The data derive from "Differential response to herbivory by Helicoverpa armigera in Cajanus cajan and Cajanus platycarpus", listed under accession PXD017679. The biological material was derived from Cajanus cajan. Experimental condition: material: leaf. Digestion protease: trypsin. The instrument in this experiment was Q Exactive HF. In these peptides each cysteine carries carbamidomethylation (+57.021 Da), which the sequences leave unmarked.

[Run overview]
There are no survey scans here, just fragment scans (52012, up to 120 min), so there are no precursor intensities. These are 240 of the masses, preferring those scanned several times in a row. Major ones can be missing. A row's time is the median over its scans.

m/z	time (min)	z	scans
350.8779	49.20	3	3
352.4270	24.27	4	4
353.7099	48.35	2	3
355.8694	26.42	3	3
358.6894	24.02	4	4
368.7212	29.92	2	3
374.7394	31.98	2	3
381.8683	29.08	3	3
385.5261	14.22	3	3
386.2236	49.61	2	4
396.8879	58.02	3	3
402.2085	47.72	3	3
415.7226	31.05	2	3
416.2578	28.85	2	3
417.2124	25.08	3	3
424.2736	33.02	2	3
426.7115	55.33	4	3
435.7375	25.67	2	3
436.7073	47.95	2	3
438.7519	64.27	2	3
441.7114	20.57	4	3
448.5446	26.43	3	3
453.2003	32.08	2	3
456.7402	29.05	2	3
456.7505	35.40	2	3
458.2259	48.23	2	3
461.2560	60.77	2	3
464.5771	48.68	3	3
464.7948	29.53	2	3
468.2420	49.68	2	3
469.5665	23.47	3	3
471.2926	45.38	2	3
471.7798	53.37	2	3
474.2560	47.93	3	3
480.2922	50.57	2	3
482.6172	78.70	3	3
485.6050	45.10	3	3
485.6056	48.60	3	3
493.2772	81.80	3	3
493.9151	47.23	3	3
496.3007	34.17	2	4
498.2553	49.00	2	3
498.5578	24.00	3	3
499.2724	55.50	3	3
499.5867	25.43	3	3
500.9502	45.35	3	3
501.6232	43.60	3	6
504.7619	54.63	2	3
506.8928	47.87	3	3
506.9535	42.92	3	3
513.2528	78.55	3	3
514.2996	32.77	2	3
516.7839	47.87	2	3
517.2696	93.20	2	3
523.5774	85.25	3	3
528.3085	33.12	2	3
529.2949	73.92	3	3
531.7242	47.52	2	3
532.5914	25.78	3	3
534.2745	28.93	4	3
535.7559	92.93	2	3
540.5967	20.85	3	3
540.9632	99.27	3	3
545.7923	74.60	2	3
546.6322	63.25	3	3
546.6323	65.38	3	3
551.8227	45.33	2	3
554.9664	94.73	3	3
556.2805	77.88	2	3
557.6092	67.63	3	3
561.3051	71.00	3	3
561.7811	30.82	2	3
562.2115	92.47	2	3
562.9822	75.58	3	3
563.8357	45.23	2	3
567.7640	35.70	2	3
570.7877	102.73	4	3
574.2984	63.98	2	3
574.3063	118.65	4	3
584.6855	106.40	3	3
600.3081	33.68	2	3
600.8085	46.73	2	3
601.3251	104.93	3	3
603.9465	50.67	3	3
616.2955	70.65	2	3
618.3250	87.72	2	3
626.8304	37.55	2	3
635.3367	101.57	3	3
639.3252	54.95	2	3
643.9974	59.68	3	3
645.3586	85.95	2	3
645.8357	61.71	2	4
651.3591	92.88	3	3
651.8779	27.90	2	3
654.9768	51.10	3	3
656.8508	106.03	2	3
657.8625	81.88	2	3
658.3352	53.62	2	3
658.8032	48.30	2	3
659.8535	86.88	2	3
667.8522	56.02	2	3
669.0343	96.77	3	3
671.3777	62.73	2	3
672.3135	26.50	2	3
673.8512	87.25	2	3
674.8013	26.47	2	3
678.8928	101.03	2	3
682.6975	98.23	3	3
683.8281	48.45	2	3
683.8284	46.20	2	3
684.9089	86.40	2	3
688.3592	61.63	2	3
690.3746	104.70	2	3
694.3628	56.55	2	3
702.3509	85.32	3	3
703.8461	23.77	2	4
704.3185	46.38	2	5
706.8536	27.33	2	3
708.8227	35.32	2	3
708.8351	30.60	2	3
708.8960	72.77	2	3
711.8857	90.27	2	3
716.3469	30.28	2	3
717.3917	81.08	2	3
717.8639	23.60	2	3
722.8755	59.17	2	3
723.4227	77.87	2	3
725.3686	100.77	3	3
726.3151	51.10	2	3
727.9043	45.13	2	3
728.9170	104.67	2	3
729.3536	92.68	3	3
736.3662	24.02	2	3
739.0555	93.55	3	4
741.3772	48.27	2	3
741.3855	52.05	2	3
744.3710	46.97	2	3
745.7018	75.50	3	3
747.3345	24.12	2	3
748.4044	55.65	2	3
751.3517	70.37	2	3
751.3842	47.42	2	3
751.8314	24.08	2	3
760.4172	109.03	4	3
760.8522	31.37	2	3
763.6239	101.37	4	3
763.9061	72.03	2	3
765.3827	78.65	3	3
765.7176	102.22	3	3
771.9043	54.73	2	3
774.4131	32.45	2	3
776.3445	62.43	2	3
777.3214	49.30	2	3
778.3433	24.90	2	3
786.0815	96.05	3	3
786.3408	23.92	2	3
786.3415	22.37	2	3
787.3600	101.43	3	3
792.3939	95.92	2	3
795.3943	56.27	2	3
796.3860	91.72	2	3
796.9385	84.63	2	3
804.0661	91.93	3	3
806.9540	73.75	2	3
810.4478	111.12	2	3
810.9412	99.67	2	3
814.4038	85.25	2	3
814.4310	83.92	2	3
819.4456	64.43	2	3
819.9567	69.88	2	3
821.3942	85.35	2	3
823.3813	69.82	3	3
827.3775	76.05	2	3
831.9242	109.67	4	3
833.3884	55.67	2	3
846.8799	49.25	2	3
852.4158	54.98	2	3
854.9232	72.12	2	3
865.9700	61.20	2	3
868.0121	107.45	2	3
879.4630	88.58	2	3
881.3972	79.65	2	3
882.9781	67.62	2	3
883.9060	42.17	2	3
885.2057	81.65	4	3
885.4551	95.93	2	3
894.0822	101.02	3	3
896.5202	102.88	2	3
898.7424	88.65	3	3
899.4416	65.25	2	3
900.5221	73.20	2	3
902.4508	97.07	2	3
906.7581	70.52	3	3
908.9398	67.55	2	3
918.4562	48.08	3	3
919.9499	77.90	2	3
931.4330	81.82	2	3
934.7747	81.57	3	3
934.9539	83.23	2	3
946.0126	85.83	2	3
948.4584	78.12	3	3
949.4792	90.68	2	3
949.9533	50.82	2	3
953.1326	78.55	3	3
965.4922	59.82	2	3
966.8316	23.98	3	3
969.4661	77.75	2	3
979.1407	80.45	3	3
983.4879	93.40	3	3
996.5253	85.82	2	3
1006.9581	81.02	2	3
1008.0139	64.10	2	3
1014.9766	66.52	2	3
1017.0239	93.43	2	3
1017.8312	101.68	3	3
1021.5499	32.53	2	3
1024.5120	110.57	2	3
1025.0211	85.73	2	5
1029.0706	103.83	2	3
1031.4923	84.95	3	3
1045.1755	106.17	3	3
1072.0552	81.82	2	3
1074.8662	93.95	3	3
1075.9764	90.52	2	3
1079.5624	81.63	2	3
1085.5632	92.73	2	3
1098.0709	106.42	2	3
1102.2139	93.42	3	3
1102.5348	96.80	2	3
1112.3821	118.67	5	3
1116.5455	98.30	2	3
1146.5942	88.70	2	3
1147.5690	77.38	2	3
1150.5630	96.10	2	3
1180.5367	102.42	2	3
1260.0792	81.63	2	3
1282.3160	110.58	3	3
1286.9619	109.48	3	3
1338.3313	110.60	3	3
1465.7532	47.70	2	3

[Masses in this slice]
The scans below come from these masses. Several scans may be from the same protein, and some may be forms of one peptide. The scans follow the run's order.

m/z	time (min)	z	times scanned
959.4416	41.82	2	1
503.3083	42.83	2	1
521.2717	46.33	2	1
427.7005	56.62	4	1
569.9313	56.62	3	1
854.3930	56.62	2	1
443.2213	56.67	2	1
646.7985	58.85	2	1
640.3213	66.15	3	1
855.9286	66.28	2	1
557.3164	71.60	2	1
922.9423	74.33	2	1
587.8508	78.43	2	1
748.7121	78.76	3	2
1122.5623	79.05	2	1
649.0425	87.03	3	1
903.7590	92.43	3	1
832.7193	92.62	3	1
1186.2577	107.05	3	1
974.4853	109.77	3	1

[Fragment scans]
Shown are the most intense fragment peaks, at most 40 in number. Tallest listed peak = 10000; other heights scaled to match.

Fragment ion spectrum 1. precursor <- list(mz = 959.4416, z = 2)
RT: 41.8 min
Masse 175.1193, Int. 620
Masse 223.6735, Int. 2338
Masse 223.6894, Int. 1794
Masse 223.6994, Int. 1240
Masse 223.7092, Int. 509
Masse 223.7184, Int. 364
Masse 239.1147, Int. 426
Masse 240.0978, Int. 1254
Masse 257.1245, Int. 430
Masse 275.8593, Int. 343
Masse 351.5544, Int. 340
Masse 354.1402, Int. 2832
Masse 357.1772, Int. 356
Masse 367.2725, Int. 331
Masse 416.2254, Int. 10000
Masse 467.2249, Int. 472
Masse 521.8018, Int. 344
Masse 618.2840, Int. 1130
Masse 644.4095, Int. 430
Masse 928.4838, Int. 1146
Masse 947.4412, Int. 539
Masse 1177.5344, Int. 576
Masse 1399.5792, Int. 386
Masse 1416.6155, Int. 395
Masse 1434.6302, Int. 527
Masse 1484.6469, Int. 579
Explained peaks:
y1 +R 175.1193
y4 +PGS 416.2254
y6 +SD 618.2840
y9 +TID 947.4412
y11 +TE 1177.5344
y13 +EQ 1434.6302
b2 +QQ 257.1245
y13-H2O 1416.6155
b2-H2O 239.1147
b2-NH3 240.0978
b3-NH3 354.1402
b4-NH3 467.2249
b13-H2O 1484.6469
int(NLE) 357.1772
Call: QQNLEQTETIDSDPGSR
Posterior probability: 0.90

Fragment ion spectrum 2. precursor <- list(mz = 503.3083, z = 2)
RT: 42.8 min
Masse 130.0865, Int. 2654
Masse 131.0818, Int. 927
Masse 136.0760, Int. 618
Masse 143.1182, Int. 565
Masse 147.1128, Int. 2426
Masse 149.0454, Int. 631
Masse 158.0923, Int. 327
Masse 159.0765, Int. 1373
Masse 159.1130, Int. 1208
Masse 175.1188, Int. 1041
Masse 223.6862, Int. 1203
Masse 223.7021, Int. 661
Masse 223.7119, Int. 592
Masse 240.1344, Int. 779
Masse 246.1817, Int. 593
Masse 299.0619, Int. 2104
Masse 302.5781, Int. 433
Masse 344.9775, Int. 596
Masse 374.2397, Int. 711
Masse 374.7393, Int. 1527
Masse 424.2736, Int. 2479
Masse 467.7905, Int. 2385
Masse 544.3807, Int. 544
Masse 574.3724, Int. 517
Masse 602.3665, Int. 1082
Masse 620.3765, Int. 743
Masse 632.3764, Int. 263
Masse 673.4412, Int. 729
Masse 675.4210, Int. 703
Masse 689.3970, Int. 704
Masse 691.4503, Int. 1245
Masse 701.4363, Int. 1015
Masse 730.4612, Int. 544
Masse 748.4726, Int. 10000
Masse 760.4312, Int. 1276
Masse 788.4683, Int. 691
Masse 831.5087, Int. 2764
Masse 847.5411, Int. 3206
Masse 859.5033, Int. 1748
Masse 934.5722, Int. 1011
Explained peaks: none made
Call: not identified

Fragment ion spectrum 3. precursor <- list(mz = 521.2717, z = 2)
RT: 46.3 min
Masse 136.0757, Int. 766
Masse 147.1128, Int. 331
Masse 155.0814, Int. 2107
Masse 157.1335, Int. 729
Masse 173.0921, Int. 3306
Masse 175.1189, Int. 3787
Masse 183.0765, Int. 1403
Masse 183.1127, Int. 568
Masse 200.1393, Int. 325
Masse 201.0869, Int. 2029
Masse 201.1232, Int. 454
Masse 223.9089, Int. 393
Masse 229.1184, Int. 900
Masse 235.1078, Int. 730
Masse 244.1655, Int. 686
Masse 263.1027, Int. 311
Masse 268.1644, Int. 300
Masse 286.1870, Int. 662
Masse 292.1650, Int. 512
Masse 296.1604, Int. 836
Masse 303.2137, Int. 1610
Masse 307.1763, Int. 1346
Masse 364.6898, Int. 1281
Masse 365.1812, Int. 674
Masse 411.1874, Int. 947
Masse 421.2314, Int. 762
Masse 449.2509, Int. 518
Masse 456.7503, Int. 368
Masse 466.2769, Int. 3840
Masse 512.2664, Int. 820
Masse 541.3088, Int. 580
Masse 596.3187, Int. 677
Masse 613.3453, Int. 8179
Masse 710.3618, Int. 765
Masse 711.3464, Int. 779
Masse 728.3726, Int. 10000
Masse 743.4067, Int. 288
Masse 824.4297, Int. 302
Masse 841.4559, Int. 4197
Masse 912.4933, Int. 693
Explained peaks:
y1 +R 175.1189
y2 +K 303.2137
y3 +Y 466.2769
y4 +F 613.3453
y4++ 307.1763
y5 +D 728.3726
y5++ 364.6898
y6 +L 841.4559
y6++ 421.2314
y7 +A 912.4933
y7++ 456.7503
b2 +EA 201.0869
y2-NH3 286.1870
y3-NH3 449.2509
y4-NH3 596.3187
y5-H2O 710.3618
y5-NH3 711.3464
y6-NH3 824.4297
b2-H2O 183.0765
b3-H2O 296.1604
b4-H2O 411.1874
a2 173.0921
precursor-H2O++ 512.2664
int(LD-CO) 201.1232
int(LD) 229.1184
int(DF-CO) 235.1078
int(DF) 263.1027
int(YK) 292.1650
immonium Y 136.0757
Call: EALDFYKR
Posterior probability: 0.99

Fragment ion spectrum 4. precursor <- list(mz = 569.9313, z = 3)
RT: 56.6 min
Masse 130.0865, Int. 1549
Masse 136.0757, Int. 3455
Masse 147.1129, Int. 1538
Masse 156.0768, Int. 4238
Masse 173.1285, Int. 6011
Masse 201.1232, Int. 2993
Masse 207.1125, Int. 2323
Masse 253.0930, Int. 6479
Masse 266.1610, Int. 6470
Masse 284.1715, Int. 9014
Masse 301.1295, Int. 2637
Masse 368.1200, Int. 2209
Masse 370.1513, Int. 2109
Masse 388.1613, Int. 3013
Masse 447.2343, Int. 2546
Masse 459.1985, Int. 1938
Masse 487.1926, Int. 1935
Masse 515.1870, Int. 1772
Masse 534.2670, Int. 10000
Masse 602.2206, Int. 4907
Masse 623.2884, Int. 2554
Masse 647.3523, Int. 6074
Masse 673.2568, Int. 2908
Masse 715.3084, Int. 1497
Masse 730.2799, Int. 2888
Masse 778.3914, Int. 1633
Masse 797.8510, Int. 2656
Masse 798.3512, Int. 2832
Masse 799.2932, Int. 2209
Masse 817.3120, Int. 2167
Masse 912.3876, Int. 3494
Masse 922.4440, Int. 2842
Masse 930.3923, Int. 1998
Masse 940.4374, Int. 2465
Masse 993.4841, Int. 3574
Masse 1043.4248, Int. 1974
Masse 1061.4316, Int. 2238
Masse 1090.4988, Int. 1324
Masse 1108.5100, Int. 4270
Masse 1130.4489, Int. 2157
Explained peaks:
y1 +K 147.1129
y2 +H 284.1715
y3 +Y 447.2343
y4 +S 534.2670
y5 +I 647.3523
y6 +M 778.3914
y8 +GS 922.4440
y9 +A 993.4841
y10 +D 1108.5100
y11++ +H 623.2884
y14++ +SFD 797.8510
b2 +IS 201.1232
b6 715.3084
b9 +AGS 930.3923
b10 +M 1061.4316
y1-NH3 130.0865
y2-H2O 266.1610
y10-H2O 1090.4988
b9-H2O 912.3876
b10-H2O 1043.4248
a2 173.1285
int(DH) 253.0930
int(YH) 301.1295
int(DHD) 368.1200
int(SYH-H2O) 370.1513
int(SYH) 388.1613
int(SFDH) 487.1926
int(FDHD) 515.1870
immonium Y 136.0757
y14++ 13C 798.3512
Call: ISFDHDAGSMISYHK
Posterior probability: 0.99

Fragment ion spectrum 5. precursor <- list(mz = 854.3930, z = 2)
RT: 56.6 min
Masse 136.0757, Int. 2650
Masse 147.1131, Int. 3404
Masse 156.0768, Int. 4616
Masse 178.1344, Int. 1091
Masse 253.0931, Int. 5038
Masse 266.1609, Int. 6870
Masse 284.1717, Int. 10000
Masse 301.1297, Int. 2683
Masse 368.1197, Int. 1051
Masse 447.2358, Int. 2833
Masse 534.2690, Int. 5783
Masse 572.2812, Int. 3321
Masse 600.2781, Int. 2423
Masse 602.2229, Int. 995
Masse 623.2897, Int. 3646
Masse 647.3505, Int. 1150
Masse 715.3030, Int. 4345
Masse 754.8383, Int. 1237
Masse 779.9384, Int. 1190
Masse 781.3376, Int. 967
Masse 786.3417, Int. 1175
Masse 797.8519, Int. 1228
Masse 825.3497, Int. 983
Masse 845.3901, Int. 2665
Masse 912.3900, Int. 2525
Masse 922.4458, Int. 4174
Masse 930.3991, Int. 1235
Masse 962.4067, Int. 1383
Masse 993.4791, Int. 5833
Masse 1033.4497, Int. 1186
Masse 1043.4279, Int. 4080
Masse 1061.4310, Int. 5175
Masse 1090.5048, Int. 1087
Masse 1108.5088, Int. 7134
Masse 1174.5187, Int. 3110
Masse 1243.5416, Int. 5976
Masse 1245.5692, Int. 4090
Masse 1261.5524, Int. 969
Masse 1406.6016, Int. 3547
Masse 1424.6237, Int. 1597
Same neutral mass as scan 4, in a different charge state and at about the same time. Shared peaks include scan 4's y3, y4, y5, y8, y9, y10, y11++ and y14++.
Explained peaks:
y1 +K 147.1131
y2 +H 284.1717
y3 +Y 447.2358
y4 +S 534.2690
y5 +I 647.3505
y8 +GSM 922.4458
y9 +A 993.4791
y10 +D 1108.5088
y11 +H 1245.5692
y11++ 623.2897
y14++ +SFD 797.8519
b5 600.2781
b6 +D 715.3030
b7 +A 786.3417
b9 +GS 930.3991
b10 +M 1061.4310
b11 +I 1174.5187
b12 +S 1261.5524
b13 +Y 1424.6237
b14++ +H 781.3376
y2-H2O 266.1609
y10-H2O 1090.5048
b8-H2O 825.3497
b9-H2O 912.3900
b10-H2O 1043.4279
b12-H2O 1243.5416
b13-H2O 1406.6016
a5 572.2812
precursor-H2O++ 845.3901
int(DH) 253.0931
int(YH) 301.1297
int(DHD) 368.1197
immonium Y 136.0757
Call: ISFDHDAGSMISYHK
Posterior probability: 0.99

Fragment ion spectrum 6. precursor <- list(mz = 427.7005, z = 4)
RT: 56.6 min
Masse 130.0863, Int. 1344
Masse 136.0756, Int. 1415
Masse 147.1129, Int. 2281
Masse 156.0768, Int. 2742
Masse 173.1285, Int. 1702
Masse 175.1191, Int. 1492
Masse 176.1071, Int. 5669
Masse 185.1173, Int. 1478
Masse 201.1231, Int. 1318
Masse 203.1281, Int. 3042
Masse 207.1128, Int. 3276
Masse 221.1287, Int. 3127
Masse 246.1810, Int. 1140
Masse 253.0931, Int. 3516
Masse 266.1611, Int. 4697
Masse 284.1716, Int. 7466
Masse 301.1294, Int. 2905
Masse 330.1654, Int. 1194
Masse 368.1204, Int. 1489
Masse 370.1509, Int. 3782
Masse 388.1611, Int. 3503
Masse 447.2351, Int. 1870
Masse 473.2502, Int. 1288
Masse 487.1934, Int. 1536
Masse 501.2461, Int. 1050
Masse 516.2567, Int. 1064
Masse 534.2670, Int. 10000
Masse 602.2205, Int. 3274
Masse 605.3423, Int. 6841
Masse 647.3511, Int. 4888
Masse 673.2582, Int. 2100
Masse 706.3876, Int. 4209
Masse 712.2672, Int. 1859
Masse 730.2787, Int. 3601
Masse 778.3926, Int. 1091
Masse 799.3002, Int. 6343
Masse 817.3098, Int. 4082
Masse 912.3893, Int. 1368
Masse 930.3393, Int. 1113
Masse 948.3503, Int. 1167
Same neutral mass as scan 4, at another charge and at about the same time. Recurring here: scan 4's b2, y1, y2, y3, y4, y5 and y6.
Explained peaks:
y1 +K 147.1129
y2 +H 284.1716
y3 +Y 447.2351
y4 +S 534.2670
y5 +I 647.3511
y6 +M 778.3926
b2 +IS 201.1231
y1-NH3 130.0863
y2-H2O 266.1611
y4-H2O 516.2567
b9-H2O 912.3893
a2 173.1285
int(DHD) 368.1204
int(SYH-H2O) 370.1509
int(SYH) 388.1611
int(SFDH) 487.1934
int(ISYH) 501.2461
immonium Y 136.0756
Call: ISFDHDAGSMISYHK
Posterior probability: 0.99

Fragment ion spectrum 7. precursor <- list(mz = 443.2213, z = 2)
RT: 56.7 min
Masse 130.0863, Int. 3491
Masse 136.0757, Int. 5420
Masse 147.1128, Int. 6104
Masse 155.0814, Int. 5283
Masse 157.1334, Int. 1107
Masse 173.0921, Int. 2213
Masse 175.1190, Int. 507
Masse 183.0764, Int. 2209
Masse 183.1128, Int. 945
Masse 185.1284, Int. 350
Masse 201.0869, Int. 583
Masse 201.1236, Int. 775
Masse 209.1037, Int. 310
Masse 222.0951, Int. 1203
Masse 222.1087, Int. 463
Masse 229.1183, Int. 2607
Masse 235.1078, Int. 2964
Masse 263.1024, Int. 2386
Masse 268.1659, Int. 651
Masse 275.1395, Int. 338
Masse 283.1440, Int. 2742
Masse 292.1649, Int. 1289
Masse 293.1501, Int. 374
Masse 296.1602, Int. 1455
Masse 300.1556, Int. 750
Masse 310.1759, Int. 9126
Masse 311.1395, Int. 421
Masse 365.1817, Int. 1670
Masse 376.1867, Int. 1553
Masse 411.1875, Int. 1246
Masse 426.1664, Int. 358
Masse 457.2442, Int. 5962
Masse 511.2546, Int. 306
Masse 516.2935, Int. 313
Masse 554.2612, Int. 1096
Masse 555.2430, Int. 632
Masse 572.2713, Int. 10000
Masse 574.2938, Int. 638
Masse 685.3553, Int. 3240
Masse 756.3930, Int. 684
Relative to scan 3, the neutral mass is about 156.10 Da lighter. Recurring here: scan 3's b2. Shifted by that mass: that scan's y2 to 147.1128 (y1 here), y3 to 310.1759 (y2 here), y4 to 457.2442 (y3 here), y5 to 572.2713 (y4 here), y6 to 685.3553 (y5 here).
Explained peaks:
y1 +K 147.1128
y2 +Y 310.1759
y3 +F 457.2442
y4 +D 572.2713
y5 +L 685.3553
y6 +A 756.3930
b2 +EA 201.0869
y1-NH3 130.0863
y2-H2O 292.1649
y2-NH3 293.1501
y4-H2O 554.2612
y4-NH3 555.2430
b2-H2O 183.0764
b3-H2O 296.1602
b4-H2O 411.1875
a2 173.0921
int(AL-CO) 157.1334
int(AL) 185.1284
int(LD-CO) 201.1236
int(LD) 229.1183
int(DF-CO) 235.1078
int(DF) 263.1024
int(FY-CO) 283.1440
int(ALD) 300.1556
int(FY) 311.1395
int(LDF) 376.1867
int(DFY) 426.1664
immonium Y 136.0757
Call: EALDFYK
Posterior probability: 0.99

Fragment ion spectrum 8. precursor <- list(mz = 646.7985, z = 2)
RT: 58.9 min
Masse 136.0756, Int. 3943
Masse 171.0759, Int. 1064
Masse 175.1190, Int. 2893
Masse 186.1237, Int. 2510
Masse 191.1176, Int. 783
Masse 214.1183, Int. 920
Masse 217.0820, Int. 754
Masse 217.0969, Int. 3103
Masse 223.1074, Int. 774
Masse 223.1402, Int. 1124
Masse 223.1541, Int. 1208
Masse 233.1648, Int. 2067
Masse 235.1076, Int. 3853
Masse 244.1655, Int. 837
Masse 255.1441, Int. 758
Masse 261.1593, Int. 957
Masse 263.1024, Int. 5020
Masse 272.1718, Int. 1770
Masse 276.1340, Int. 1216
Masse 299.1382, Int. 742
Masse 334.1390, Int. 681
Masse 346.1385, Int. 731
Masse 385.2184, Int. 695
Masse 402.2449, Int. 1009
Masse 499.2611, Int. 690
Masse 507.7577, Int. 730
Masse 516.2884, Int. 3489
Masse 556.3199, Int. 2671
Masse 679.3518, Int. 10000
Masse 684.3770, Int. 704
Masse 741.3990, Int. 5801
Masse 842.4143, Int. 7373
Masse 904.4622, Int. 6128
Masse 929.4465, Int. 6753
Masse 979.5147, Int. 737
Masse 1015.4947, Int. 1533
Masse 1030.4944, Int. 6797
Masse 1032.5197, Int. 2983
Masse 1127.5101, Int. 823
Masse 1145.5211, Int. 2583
Explained peaks:
y1 +R 175.1190
y3 +NL 402.2449
y4 +N 516.2884
y5 +Y 679.3518
y6 +Y 842.4143
y7 +S 929.4465
y8 +T 1030.4944
y9 +D 1145.5211
b2 +FD 263.1024
y3-NH3 385.2184
y4-NH3 499.2611
y9-H2O 1127.5101
b3-H2O 346.1385
a2 235.1076
int(DT) 217.0820
immonium Y 136.0756
Call: FDTSYYNNLR
Posterior probability: 0.99
Likely also present: IFQYGQGGGIPR (2+), giving b2 261.1593, y2 272.1718, y6 556.3199, y7 684.3770, y8 741.3990, y9 904.4622, y10 1032.5197

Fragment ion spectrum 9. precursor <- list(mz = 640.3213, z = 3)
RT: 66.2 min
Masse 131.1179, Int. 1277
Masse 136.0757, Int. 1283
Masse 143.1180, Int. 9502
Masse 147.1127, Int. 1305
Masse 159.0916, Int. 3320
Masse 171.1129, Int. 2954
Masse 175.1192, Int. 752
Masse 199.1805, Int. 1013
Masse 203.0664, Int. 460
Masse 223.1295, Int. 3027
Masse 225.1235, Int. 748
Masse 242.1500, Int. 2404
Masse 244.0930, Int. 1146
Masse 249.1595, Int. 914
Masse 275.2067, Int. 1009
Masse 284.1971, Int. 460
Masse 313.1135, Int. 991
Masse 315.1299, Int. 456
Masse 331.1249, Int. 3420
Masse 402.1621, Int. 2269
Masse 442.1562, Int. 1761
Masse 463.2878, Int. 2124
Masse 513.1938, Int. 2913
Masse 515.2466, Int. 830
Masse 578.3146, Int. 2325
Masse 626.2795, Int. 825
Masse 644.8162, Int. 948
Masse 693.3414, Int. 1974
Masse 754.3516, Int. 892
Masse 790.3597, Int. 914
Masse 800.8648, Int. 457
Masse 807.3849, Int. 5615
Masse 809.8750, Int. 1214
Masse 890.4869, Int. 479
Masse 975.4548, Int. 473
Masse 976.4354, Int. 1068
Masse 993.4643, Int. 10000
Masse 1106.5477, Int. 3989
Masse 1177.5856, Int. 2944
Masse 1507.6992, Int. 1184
Explained peaks:
y1 +K 147.1127
y2 +K 275.2067
y4 +ST 463.2878
y5 +D 578.3146
y6 +D 693.3414
y7 +N 807.3849
y8 +W 993.4643
y9 +L 1106.5477
y10 +A 1177.5856
y13 +SDQ 1507.6992
y13++ 754.3516
b2 +GI 171.1129
b3 +L 284.1971
y7-NH3 790.3597
y8-H2O 975.4548
y8-NH3 976.4354
y11-NH3++ 644.8162
y14-NH3++ 809.8750
a2 143.1180
int(SD) 203.0664
int(LQ) 242.1500
int(DQ) 244.0930
int(QSD-H2O) 313.1135
int(DQA) 315.1299
int(QSD) 331.1249
int(SDQA) 402.1621
immonium W 159.0916
Call: GILQSDQALWNDDSTKK
Posterior probability: 0.99

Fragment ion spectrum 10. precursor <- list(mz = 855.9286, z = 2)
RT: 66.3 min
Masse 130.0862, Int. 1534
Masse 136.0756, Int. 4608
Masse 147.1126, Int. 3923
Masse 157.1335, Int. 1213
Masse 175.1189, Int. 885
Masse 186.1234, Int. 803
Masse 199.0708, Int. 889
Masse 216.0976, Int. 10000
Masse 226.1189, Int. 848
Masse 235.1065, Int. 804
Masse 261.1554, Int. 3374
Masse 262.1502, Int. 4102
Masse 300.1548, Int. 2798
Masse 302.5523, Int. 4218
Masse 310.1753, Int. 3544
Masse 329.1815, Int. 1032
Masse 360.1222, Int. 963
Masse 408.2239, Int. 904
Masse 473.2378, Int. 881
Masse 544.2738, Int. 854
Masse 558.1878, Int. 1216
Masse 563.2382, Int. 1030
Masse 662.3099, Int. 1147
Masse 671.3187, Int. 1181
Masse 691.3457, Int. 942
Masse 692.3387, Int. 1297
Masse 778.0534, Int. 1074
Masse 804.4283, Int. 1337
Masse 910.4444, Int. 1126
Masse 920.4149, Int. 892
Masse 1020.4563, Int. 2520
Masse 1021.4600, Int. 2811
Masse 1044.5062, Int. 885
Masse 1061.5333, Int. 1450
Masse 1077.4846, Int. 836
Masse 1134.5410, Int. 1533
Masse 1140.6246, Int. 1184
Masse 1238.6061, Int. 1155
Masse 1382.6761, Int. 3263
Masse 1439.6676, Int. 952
Explained peaks:
y1 +K 147.1126
y2 +Y 310.1753
y3 +Y 473.2378
y4 +A 544.2738
y5 +F 691.3457
y6 +L 804.4283
y8 +QE 1061.5333
y11 +PSH 1382.6761
b2 +TN 216.0976
b3 +L 329.1815
b11 1238.6061
y1-NH3 130.0862
y8-NH3 1044.5062
b2-NH3 199.0708
b4-H2O 408.2239
b12-H2O++ 692.3387
int(AY) 235.1065
immonium Y 136.0756
Call: TNLPSHQELFAYYK
Posterior probability: 0.99

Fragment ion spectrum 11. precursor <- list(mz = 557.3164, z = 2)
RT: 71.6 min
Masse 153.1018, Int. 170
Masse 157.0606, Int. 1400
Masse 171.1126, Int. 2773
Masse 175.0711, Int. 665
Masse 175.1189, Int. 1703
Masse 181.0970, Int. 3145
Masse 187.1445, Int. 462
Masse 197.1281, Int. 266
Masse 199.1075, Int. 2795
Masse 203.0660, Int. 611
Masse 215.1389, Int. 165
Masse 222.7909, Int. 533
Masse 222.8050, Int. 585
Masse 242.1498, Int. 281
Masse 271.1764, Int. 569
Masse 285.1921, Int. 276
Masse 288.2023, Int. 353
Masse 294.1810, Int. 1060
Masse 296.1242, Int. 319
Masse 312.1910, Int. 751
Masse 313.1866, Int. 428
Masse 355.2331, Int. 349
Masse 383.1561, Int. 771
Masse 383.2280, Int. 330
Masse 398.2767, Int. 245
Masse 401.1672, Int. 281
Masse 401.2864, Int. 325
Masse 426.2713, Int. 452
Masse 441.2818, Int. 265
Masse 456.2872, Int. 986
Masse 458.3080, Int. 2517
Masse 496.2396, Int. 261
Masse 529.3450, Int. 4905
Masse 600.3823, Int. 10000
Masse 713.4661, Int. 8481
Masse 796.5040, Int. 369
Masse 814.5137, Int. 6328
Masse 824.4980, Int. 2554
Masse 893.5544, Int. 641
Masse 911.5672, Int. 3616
Explained peaks:
y1 +R 175.1189
y2 +L 288.2023
y3 +L 401.2864
y4 +G 458.3080
y5 +A 529.3450
y6 +A 600.3823
y7 +L 713.4661
y8 +T 814.5137
y9 +P 911.5672
y9++ 456.2872
b2 +SD 203.0660
b4 +PT 401.1672
y2-NH3 271.1764
y4-NH3 441.2818
y8-H2O 796.5040
y9-H2O 893.5544
b4-H2O 383.1561
b5-H2O 496.2396
a2 175.0711
int(GL) 171.1126
int(PT-H2O) 181.0970
int(TL-CO) 187.1445
int(TL-H2O) 197.1281
int(PT) 199.1075
int(TL) 215.1389
int(AGL) 242.1498
int(PTL-H2O) 294.1810
int(PTL) 312.1910
int(LAAG) 313.1866
int(AGLL) 355.2331
int(PTLA) 383.2280
Call: SDPTLAAGLLR
Posterior probability: 0.99

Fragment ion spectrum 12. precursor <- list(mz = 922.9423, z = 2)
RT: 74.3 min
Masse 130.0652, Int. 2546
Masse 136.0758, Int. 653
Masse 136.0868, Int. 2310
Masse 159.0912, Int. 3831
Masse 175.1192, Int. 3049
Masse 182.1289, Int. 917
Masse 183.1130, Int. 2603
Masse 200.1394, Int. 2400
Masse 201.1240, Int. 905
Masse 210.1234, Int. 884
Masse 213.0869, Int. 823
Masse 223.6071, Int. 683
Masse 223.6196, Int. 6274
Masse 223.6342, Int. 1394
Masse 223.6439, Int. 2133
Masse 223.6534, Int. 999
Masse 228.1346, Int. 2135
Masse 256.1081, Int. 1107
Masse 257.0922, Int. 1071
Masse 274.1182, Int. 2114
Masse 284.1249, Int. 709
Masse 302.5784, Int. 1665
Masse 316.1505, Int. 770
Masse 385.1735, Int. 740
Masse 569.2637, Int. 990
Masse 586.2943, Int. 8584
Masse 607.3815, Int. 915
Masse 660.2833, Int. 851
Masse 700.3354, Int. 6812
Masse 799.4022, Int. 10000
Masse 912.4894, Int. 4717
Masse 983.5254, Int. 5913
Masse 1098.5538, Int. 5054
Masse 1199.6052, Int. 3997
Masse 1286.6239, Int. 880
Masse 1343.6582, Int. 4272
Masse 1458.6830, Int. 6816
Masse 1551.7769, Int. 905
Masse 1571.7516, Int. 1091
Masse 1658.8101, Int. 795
Explained peaks:
y1 +R 175.1192
y5 586.2943
y6 +N 700.3354
y7 +V 799.4022
y8 +I 912.4894
y9 +A 983.5254
y10 +D 1098.5538
y11 +T 1199.6052
y12 +S 1286.6239
y13 +G 1343.6582
y14 +D 1458.6830
y15 +I 1571.7516
y16 +S 1658.8101
b2 +WS 274.1182
y5-NH3 569.2637
b2-H2O 256.1081
int(SI-H2O) 183.1130
int(SI) 201.1240
int(SID) 316.1505
immonium W 159.0912
Call: WSIDGSTDAIVNPANER
Posterior probability: 0.99

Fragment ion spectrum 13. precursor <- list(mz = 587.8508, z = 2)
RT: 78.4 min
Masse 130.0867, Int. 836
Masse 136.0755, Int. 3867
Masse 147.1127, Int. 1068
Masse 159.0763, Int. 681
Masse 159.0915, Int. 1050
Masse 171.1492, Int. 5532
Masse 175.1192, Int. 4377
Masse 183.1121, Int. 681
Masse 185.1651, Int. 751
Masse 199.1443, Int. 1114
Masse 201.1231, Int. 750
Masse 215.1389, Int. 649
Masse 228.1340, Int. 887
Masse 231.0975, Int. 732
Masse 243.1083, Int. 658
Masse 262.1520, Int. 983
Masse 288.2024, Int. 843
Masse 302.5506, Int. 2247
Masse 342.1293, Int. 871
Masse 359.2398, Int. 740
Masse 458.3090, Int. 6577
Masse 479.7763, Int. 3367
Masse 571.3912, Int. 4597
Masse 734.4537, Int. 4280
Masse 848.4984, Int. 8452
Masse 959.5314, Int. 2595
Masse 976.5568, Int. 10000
Explained peaks:
y1 +R 175.1192
y2 +I 288.2024
y4 +GL 458.3090
y5 +L 571.3912
y6 +Y 734.4537
y7 +N 848.4984
y8 +Q 976.5568
b2 +VV 199.1443
y8-NH3 959.5314
a2 171.1492
int(VQ) 228.1340
int(QN) 243.1083
immonium Y 136.0755
Call: VVQNYLGLIR
Posterior probability: 0.99

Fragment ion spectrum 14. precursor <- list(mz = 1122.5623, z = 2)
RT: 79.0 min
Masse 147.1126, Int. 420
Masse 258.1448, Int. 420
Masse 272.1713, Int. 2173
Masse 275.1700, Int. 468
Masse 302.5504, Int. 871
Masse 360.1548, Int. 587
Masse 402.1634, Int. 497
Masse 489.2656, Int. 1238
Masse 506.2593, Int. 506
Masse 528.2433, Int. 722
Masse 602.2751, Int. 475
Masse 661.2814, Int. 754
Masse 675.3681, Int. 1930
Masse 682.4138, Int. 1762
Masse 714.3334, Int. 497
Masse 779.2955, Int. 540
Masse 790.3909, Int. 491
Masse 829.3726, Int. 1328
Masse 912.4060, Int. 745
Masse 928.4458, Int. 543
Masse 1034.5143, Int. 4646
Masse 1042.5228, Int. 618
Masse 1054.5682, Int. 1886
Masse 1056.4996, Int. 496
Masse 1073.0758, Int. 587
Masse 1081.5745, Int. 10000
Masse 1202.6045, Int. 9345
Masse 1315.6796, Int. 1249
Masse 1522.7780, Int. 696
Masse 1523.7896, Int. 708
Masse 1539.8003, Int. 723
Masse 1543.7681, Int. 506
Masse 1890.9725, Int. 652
Explained peaks:
y1 +K 147.1126
y2 +Q 275.1700
y4 +DV 489.2656
y6 +SV 675.3681
y7 +D 790.3909
y9 +PF 1034.5143
y11 +PA 1202.6045
y12 +L 1315.6796
y14 +NN 1543.7681
b6 602.2751
b10 1042.5228
y2-NH3 258.1448
b9-NH3 912.4060
int(PFD) 360.1548
int(QASD) 402.1634
int(PAPFD) 528.2433
int(PFDSVD) 661.2814
Call: ISQASDVNNLPAPFDSVDVQK
Posterior probability: 0.99

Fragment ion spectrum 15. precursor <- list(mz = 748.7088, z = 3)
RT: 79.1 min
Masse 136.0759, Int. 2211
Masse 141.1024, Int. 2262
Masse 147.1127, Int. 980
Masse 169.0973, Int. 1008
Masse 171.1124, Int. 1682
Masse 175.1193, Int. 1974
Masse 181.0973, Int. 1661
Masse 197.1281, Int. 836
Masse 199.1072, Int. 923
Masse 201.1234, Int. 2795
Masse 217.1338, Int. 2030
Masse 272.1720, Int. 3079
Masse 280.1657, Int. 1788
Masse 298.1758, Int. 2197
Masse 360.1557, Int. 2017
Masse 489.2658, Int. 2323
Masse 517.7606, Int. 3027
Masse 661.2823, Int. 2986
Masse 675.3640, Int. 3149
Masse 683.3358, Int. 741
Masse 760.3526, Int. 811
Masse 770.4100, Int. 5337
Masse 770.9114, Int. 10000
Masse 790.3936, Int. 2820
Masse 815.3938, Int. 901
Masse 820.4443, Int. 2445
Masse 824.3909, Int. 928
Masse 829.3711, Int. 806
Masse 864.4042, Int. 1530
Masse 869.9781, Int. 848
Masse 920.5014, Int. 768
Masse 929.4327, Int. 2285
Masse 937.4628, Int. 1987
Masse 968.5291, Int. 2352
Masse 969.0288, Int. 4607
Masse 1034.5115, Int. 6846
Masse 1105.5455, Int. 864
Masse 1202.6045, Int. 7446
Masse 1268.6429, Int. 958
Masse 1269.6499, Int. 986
The same neutral mass as scan 14, in a different charge state and at about the same time. Recurring here: that scan's y1, y4, y6, y7, y9 and y11.
Explained peaks:
y1 +K 147.1127
y4 +DVQ 489.2658
y6 +SV 675.3640
y7 +D 790.3936
y8 +F 937.4628
y9 +P 1034.5115
y9++ 517.7606
y10 +A 1105.5455
y11 +P 1202.6045
b2 +IS 201.1234
b8 815.3938
b9 +N 929.4327
b7-H2O 683.3358
int(PFD) 360.1557
int(PFDSVD) 661.2823
Call: ISQASDVNNLPAPFDSVDVQK
Posterior probability: 0.99

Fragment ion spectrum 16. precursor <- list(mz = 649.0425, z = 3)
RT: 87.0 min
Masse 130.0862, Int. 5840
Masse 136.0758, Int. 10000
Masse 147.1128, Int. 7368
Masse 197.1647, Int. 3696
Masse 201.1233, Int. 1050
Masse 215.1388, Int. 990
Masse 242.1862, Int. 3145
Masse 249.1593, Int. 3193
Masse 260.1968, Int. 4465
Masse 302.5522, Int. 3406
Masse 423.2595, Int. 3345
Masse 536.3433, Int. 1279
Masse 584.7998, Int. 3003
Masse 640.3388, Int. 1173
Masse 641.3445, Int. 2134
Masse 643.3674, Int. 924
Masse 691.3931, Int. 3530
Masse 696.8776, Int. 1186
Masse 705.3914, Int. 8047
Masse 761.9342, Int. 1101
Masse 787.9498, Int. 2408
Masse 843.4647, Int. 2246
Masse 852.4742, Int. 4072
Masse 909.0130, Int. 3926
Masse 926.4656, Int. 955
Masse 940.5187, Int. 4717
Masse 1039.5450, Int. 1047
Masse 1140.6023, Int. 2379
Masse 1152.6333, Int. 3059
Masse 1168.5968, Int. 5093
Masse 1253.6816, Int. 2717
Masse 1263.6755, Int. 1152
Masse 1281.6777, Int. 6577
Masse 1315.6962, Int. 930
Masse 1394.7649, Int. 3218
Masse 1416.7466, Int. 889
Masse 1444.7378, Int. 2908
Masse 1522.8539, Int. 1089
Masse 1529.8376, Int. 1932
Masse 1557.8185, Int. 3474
Explained peaks:
y1 +K 147.1128
y2 +L 260.1968
y3 +Y 423.2595
y4 +I 536.3433
y14++ 787.9498
y15++ +E 852.4742
y16++ +L 909.0130
b2 +KL 242.1862
b13++ 705.3914
b14 +I 1522.8539
b14++ 761.9342
b15++ +Y 843.4647
y1-NH3 130.0862
b12-NH3++ 640.3388
b13-NH3++ 696.8776
precursor-NH3+++ 643.3674
immonium Y 136.0758
Call: KLEGAVEAIRDNLIYLK
Posterior probability: 0.90

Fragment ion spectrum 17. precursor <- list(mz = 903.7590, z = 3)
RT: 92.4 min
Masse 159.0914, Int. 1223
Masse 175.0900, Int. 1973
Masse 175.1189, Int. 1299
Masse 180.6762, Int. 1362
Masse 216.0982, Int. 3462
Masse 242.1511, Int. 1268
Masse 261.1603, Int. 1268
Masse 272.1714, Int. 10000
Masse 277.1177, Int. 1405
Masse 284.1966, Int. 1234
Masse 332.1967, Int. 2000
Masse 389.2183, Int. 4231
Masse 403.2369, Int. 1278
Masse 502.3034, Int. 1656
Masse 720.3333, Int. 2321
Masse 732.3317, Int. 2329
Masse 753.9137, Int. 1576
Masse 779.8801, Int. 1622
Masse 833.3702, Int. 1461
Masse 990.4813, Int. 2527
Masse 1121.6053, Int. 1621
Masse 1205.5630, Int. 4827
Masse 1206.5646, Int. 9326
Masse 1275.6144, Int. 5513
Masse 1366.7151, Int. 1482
Explained peaks: none made
Call: no reliable match

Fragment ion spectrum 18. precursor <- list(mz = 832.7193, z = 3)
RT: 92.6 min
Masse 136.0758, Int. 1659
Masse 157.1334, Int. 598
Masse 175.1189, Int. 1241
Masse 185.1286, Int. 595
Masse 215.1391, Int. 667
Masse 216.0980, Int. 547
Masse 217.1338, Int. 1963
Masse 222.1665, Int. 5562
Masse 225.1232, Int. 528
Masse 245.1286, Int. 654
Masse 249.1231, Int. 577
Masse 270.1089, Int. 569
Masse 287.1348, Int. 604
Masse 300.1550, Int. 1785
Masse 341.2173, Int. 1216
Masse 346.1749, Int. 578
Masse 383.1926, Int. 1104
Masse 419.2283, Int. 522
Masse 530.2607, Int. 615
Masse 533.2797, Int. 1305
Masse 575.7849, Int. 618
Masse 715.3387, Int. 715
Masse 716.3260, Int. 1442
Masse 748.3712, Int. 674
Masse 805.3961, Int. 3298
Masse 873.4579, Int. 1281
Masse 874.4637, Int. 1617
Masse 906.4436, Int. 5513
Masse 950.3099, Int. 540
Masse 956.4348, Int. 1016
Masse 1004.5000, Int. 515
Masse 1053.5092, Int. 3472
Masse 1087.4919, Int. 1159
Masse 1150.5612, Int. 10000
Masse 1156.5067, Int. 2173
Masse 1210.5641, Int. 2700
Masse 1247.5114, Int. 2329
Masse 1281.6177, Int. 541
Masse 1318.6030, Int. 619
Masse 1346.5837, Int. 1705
Explained peaks:
y1 +R 175.1189
y4 +AWT 533.2797
y6 +SQ 748.3712
y7 +G 805.3961
y8 +T 906.4436
y9 +F 1053.5092
y10 +P 1150.5612
y10++ 575.7849
y20++ 1156.5067
b2 +AL 185.1286
b9 956.4348
b10 +M 1087.4919
b11 +C 1247.5114
b12 +V 1346.5837
a2 157.1334
int(SQ) 216.0980
int(PF-CO) 217.1338
int(PF) 245.1286
int(FT) 249.1231
int(SQA) 287.1348
int(PFT) 346.1749
Call: ALIFSGDHDMCVPFTGSQAWTR
Posterior probability: 0.99

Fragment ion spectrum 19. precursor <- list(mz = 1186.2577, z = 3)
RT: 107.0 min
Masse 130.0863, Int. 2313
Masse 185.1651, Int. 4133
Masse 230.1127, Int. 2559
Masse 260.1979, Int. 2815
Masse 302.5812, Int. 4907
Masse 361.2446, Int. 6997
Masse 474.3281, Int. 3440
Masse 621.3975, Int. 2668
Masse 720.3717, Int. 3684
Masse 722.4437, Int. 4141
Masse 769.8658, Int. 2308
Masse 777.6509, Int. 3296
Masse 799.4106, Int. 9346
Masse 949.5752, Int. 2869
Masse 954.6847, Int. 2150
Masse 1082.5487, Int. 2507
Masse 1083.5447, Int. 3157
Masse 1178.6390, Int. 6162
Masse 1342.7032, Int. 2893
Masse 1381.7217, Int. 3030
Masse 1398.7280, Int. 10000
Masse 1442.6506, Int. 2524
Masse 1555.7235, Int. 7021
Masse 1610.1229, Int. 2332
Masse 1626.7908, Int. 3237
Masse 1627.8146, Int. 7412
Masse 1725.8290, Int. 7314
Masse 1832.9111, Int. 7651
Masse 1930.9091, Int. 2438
Explained peaks:
y2 +IK 260.1979
y3 +T 361.2446
y4 +L 474.3281
y5 +F 621.3975
y6 +T 722.4437
y8 +NL 949.5752
y10 +DN 1178.6390
y12 +GY 1398.7280
y14 +TQ 1627.8146
b6 799.4106
b8 +PW 1082.5487
b13 1555.7235
b15 +VA 1725.8290
y1-NH3 130.0863
b13-NH3++ 769.8658
a2 185.1651
int(TQ) 230.1127
b8 13C 1083.5447
Call: IVDEWRPWSSNGQVAGFTQGYDNNLTFLTIK
Posterior probability: 0.90

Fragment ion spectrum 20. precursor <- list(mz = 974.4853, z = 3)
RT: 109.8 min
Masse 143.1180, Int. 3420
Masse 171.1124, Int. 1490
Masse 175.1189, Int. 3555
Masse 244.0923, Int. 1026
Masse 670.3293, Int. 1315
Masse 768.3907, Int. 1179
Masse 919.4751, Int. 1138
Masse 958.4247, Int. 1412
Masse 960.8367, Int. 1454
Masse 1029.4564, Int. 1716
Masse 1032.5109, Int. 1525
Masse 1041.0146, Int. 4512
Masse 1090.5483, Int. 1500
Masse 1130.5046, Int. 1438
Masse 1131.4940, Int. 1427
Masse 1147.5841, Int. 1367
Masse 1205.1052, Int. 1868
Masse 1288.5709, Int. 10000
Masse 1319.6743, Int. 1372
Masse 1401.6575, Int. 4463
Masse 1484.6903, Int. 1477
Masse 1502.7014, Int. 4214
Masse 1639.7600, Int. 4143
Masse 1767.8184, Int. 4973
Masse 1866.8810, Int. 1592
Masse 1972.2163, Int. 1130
Explained peaks:
y1 +R 175.1189
y5 670.3293
y7 +CQ 958.4247
y8 +A 1029.4564
y9 +T 1130.5046
y11 +GT 1288.5709
y12 +I 1401.6575
y13 +T 1502.7014
y14 +H 1639.7600
y16 +GA 1767.8184
y17 +V 1866.8810
y19++ +TL 1041.0146
y20++ +V 1090.5483
b2 +GL 171.1124
y13-H2O 1484.6903
a2 143.1180
int(QD) 244.0923
Call: GLNTQDLVTLVGAHTIGTTACQFFSNR
Posterior probability: 0.90

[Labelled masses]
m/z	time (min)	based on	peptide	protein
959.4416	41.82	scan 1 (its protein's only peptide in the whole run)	QQNLEQTETIDSDPGSR	Mediator of RNA polymerase II transcription subunit 25 (A0A151RZ52) (rests on one peptide)
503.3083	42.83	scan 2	unknown	-
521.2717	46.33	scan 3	EALDFYKR	Serine carboxypeptidase-like 20 (A0A151SFI8)
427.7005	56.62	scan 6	ISFDHDAGSMISYHK	Serine carboxypeptidase-like 20 (A0A151SFI8)
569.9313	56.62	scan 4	ISFDHDAGSMISYHK	Serine carboxypeptidase-like 20 (A0A151SFI8)
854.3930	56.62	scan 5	ISFDHDAGSMISYHK	Serine carboxypeptidase-like 20 (A0A151SFI8)
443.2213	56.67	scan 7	EALDFYK	Serine carboxypeptidase-like 20 (A0A151SFI8)
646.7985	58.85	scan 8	FDTSYYNNLR	peroxidase (A0A151T0G0)
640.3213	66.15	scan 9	GILQSDQALWNDDSTKK	peroxidase (A0A151T0G0)
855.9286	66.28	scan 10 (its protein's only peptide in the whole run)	TNLPSHQELFAYYK	glutathione transferase (A0A151RJV4) (rests on one peptide)
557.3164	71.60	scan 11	SDPTLAAGLLR	peroxidase (A0A151T0G0)
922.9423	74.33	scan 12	WSIDGSTDAIVNPANER	UPF0189 protein XCC3184 family (A0A151TYH9)
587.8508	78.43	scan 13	VVQNYLGLIR	peroxidase (A0A151T0G0)
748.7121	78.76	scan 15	ISQASDVNNLPAPFDSVDVQK	peroxidase (A0A151T0G0)
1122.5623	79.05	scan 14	ISQASDVNNLPAPFDSVDVQK	peroxidase (A0A151T0G0)
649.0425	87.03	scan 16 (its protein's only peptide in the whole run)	KLEGAVEAIRDNLIYLK	Transmembrane emp24 domain-containing protein 10 (A0A151SJZ7) (rests on one peptide)
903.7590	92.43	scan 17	unknown	-
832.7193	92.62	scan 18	ALIFSGDHDMCVPFTGSQAWTR	Serine carboxypeptidase-like 20 (A0A151SFI8)
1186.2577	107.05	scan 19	IVDEWRPWSSNGQVAGFTQGYDNNLTFLTIK	Serine carboxypeptidase-like 20 (A0A151SFI8)
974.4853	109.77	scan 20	GLNTQDLVTLVGAHTIGTTACQFFSNR	peroxidase (A0A151T0G0)

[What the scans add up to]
- Scans 3, 4, 5, 6, 7, 18 and 19: 5 peptides of Serine carboxypeptidase-like 20 (KK1_024431, A0A151SFI8). These scans cover residues 17-31, 40-61, 67-97 and 110-117 of its 124 residues.
- Scans 8, 9, 11, 13, 14, 15 and 20: 6 peptides of peroxidase (KK1_022957, A0A151T0G0). These scans cover residues 86-106, 113-139, 184-193, 197-223 and 435-445 of its 703 residues.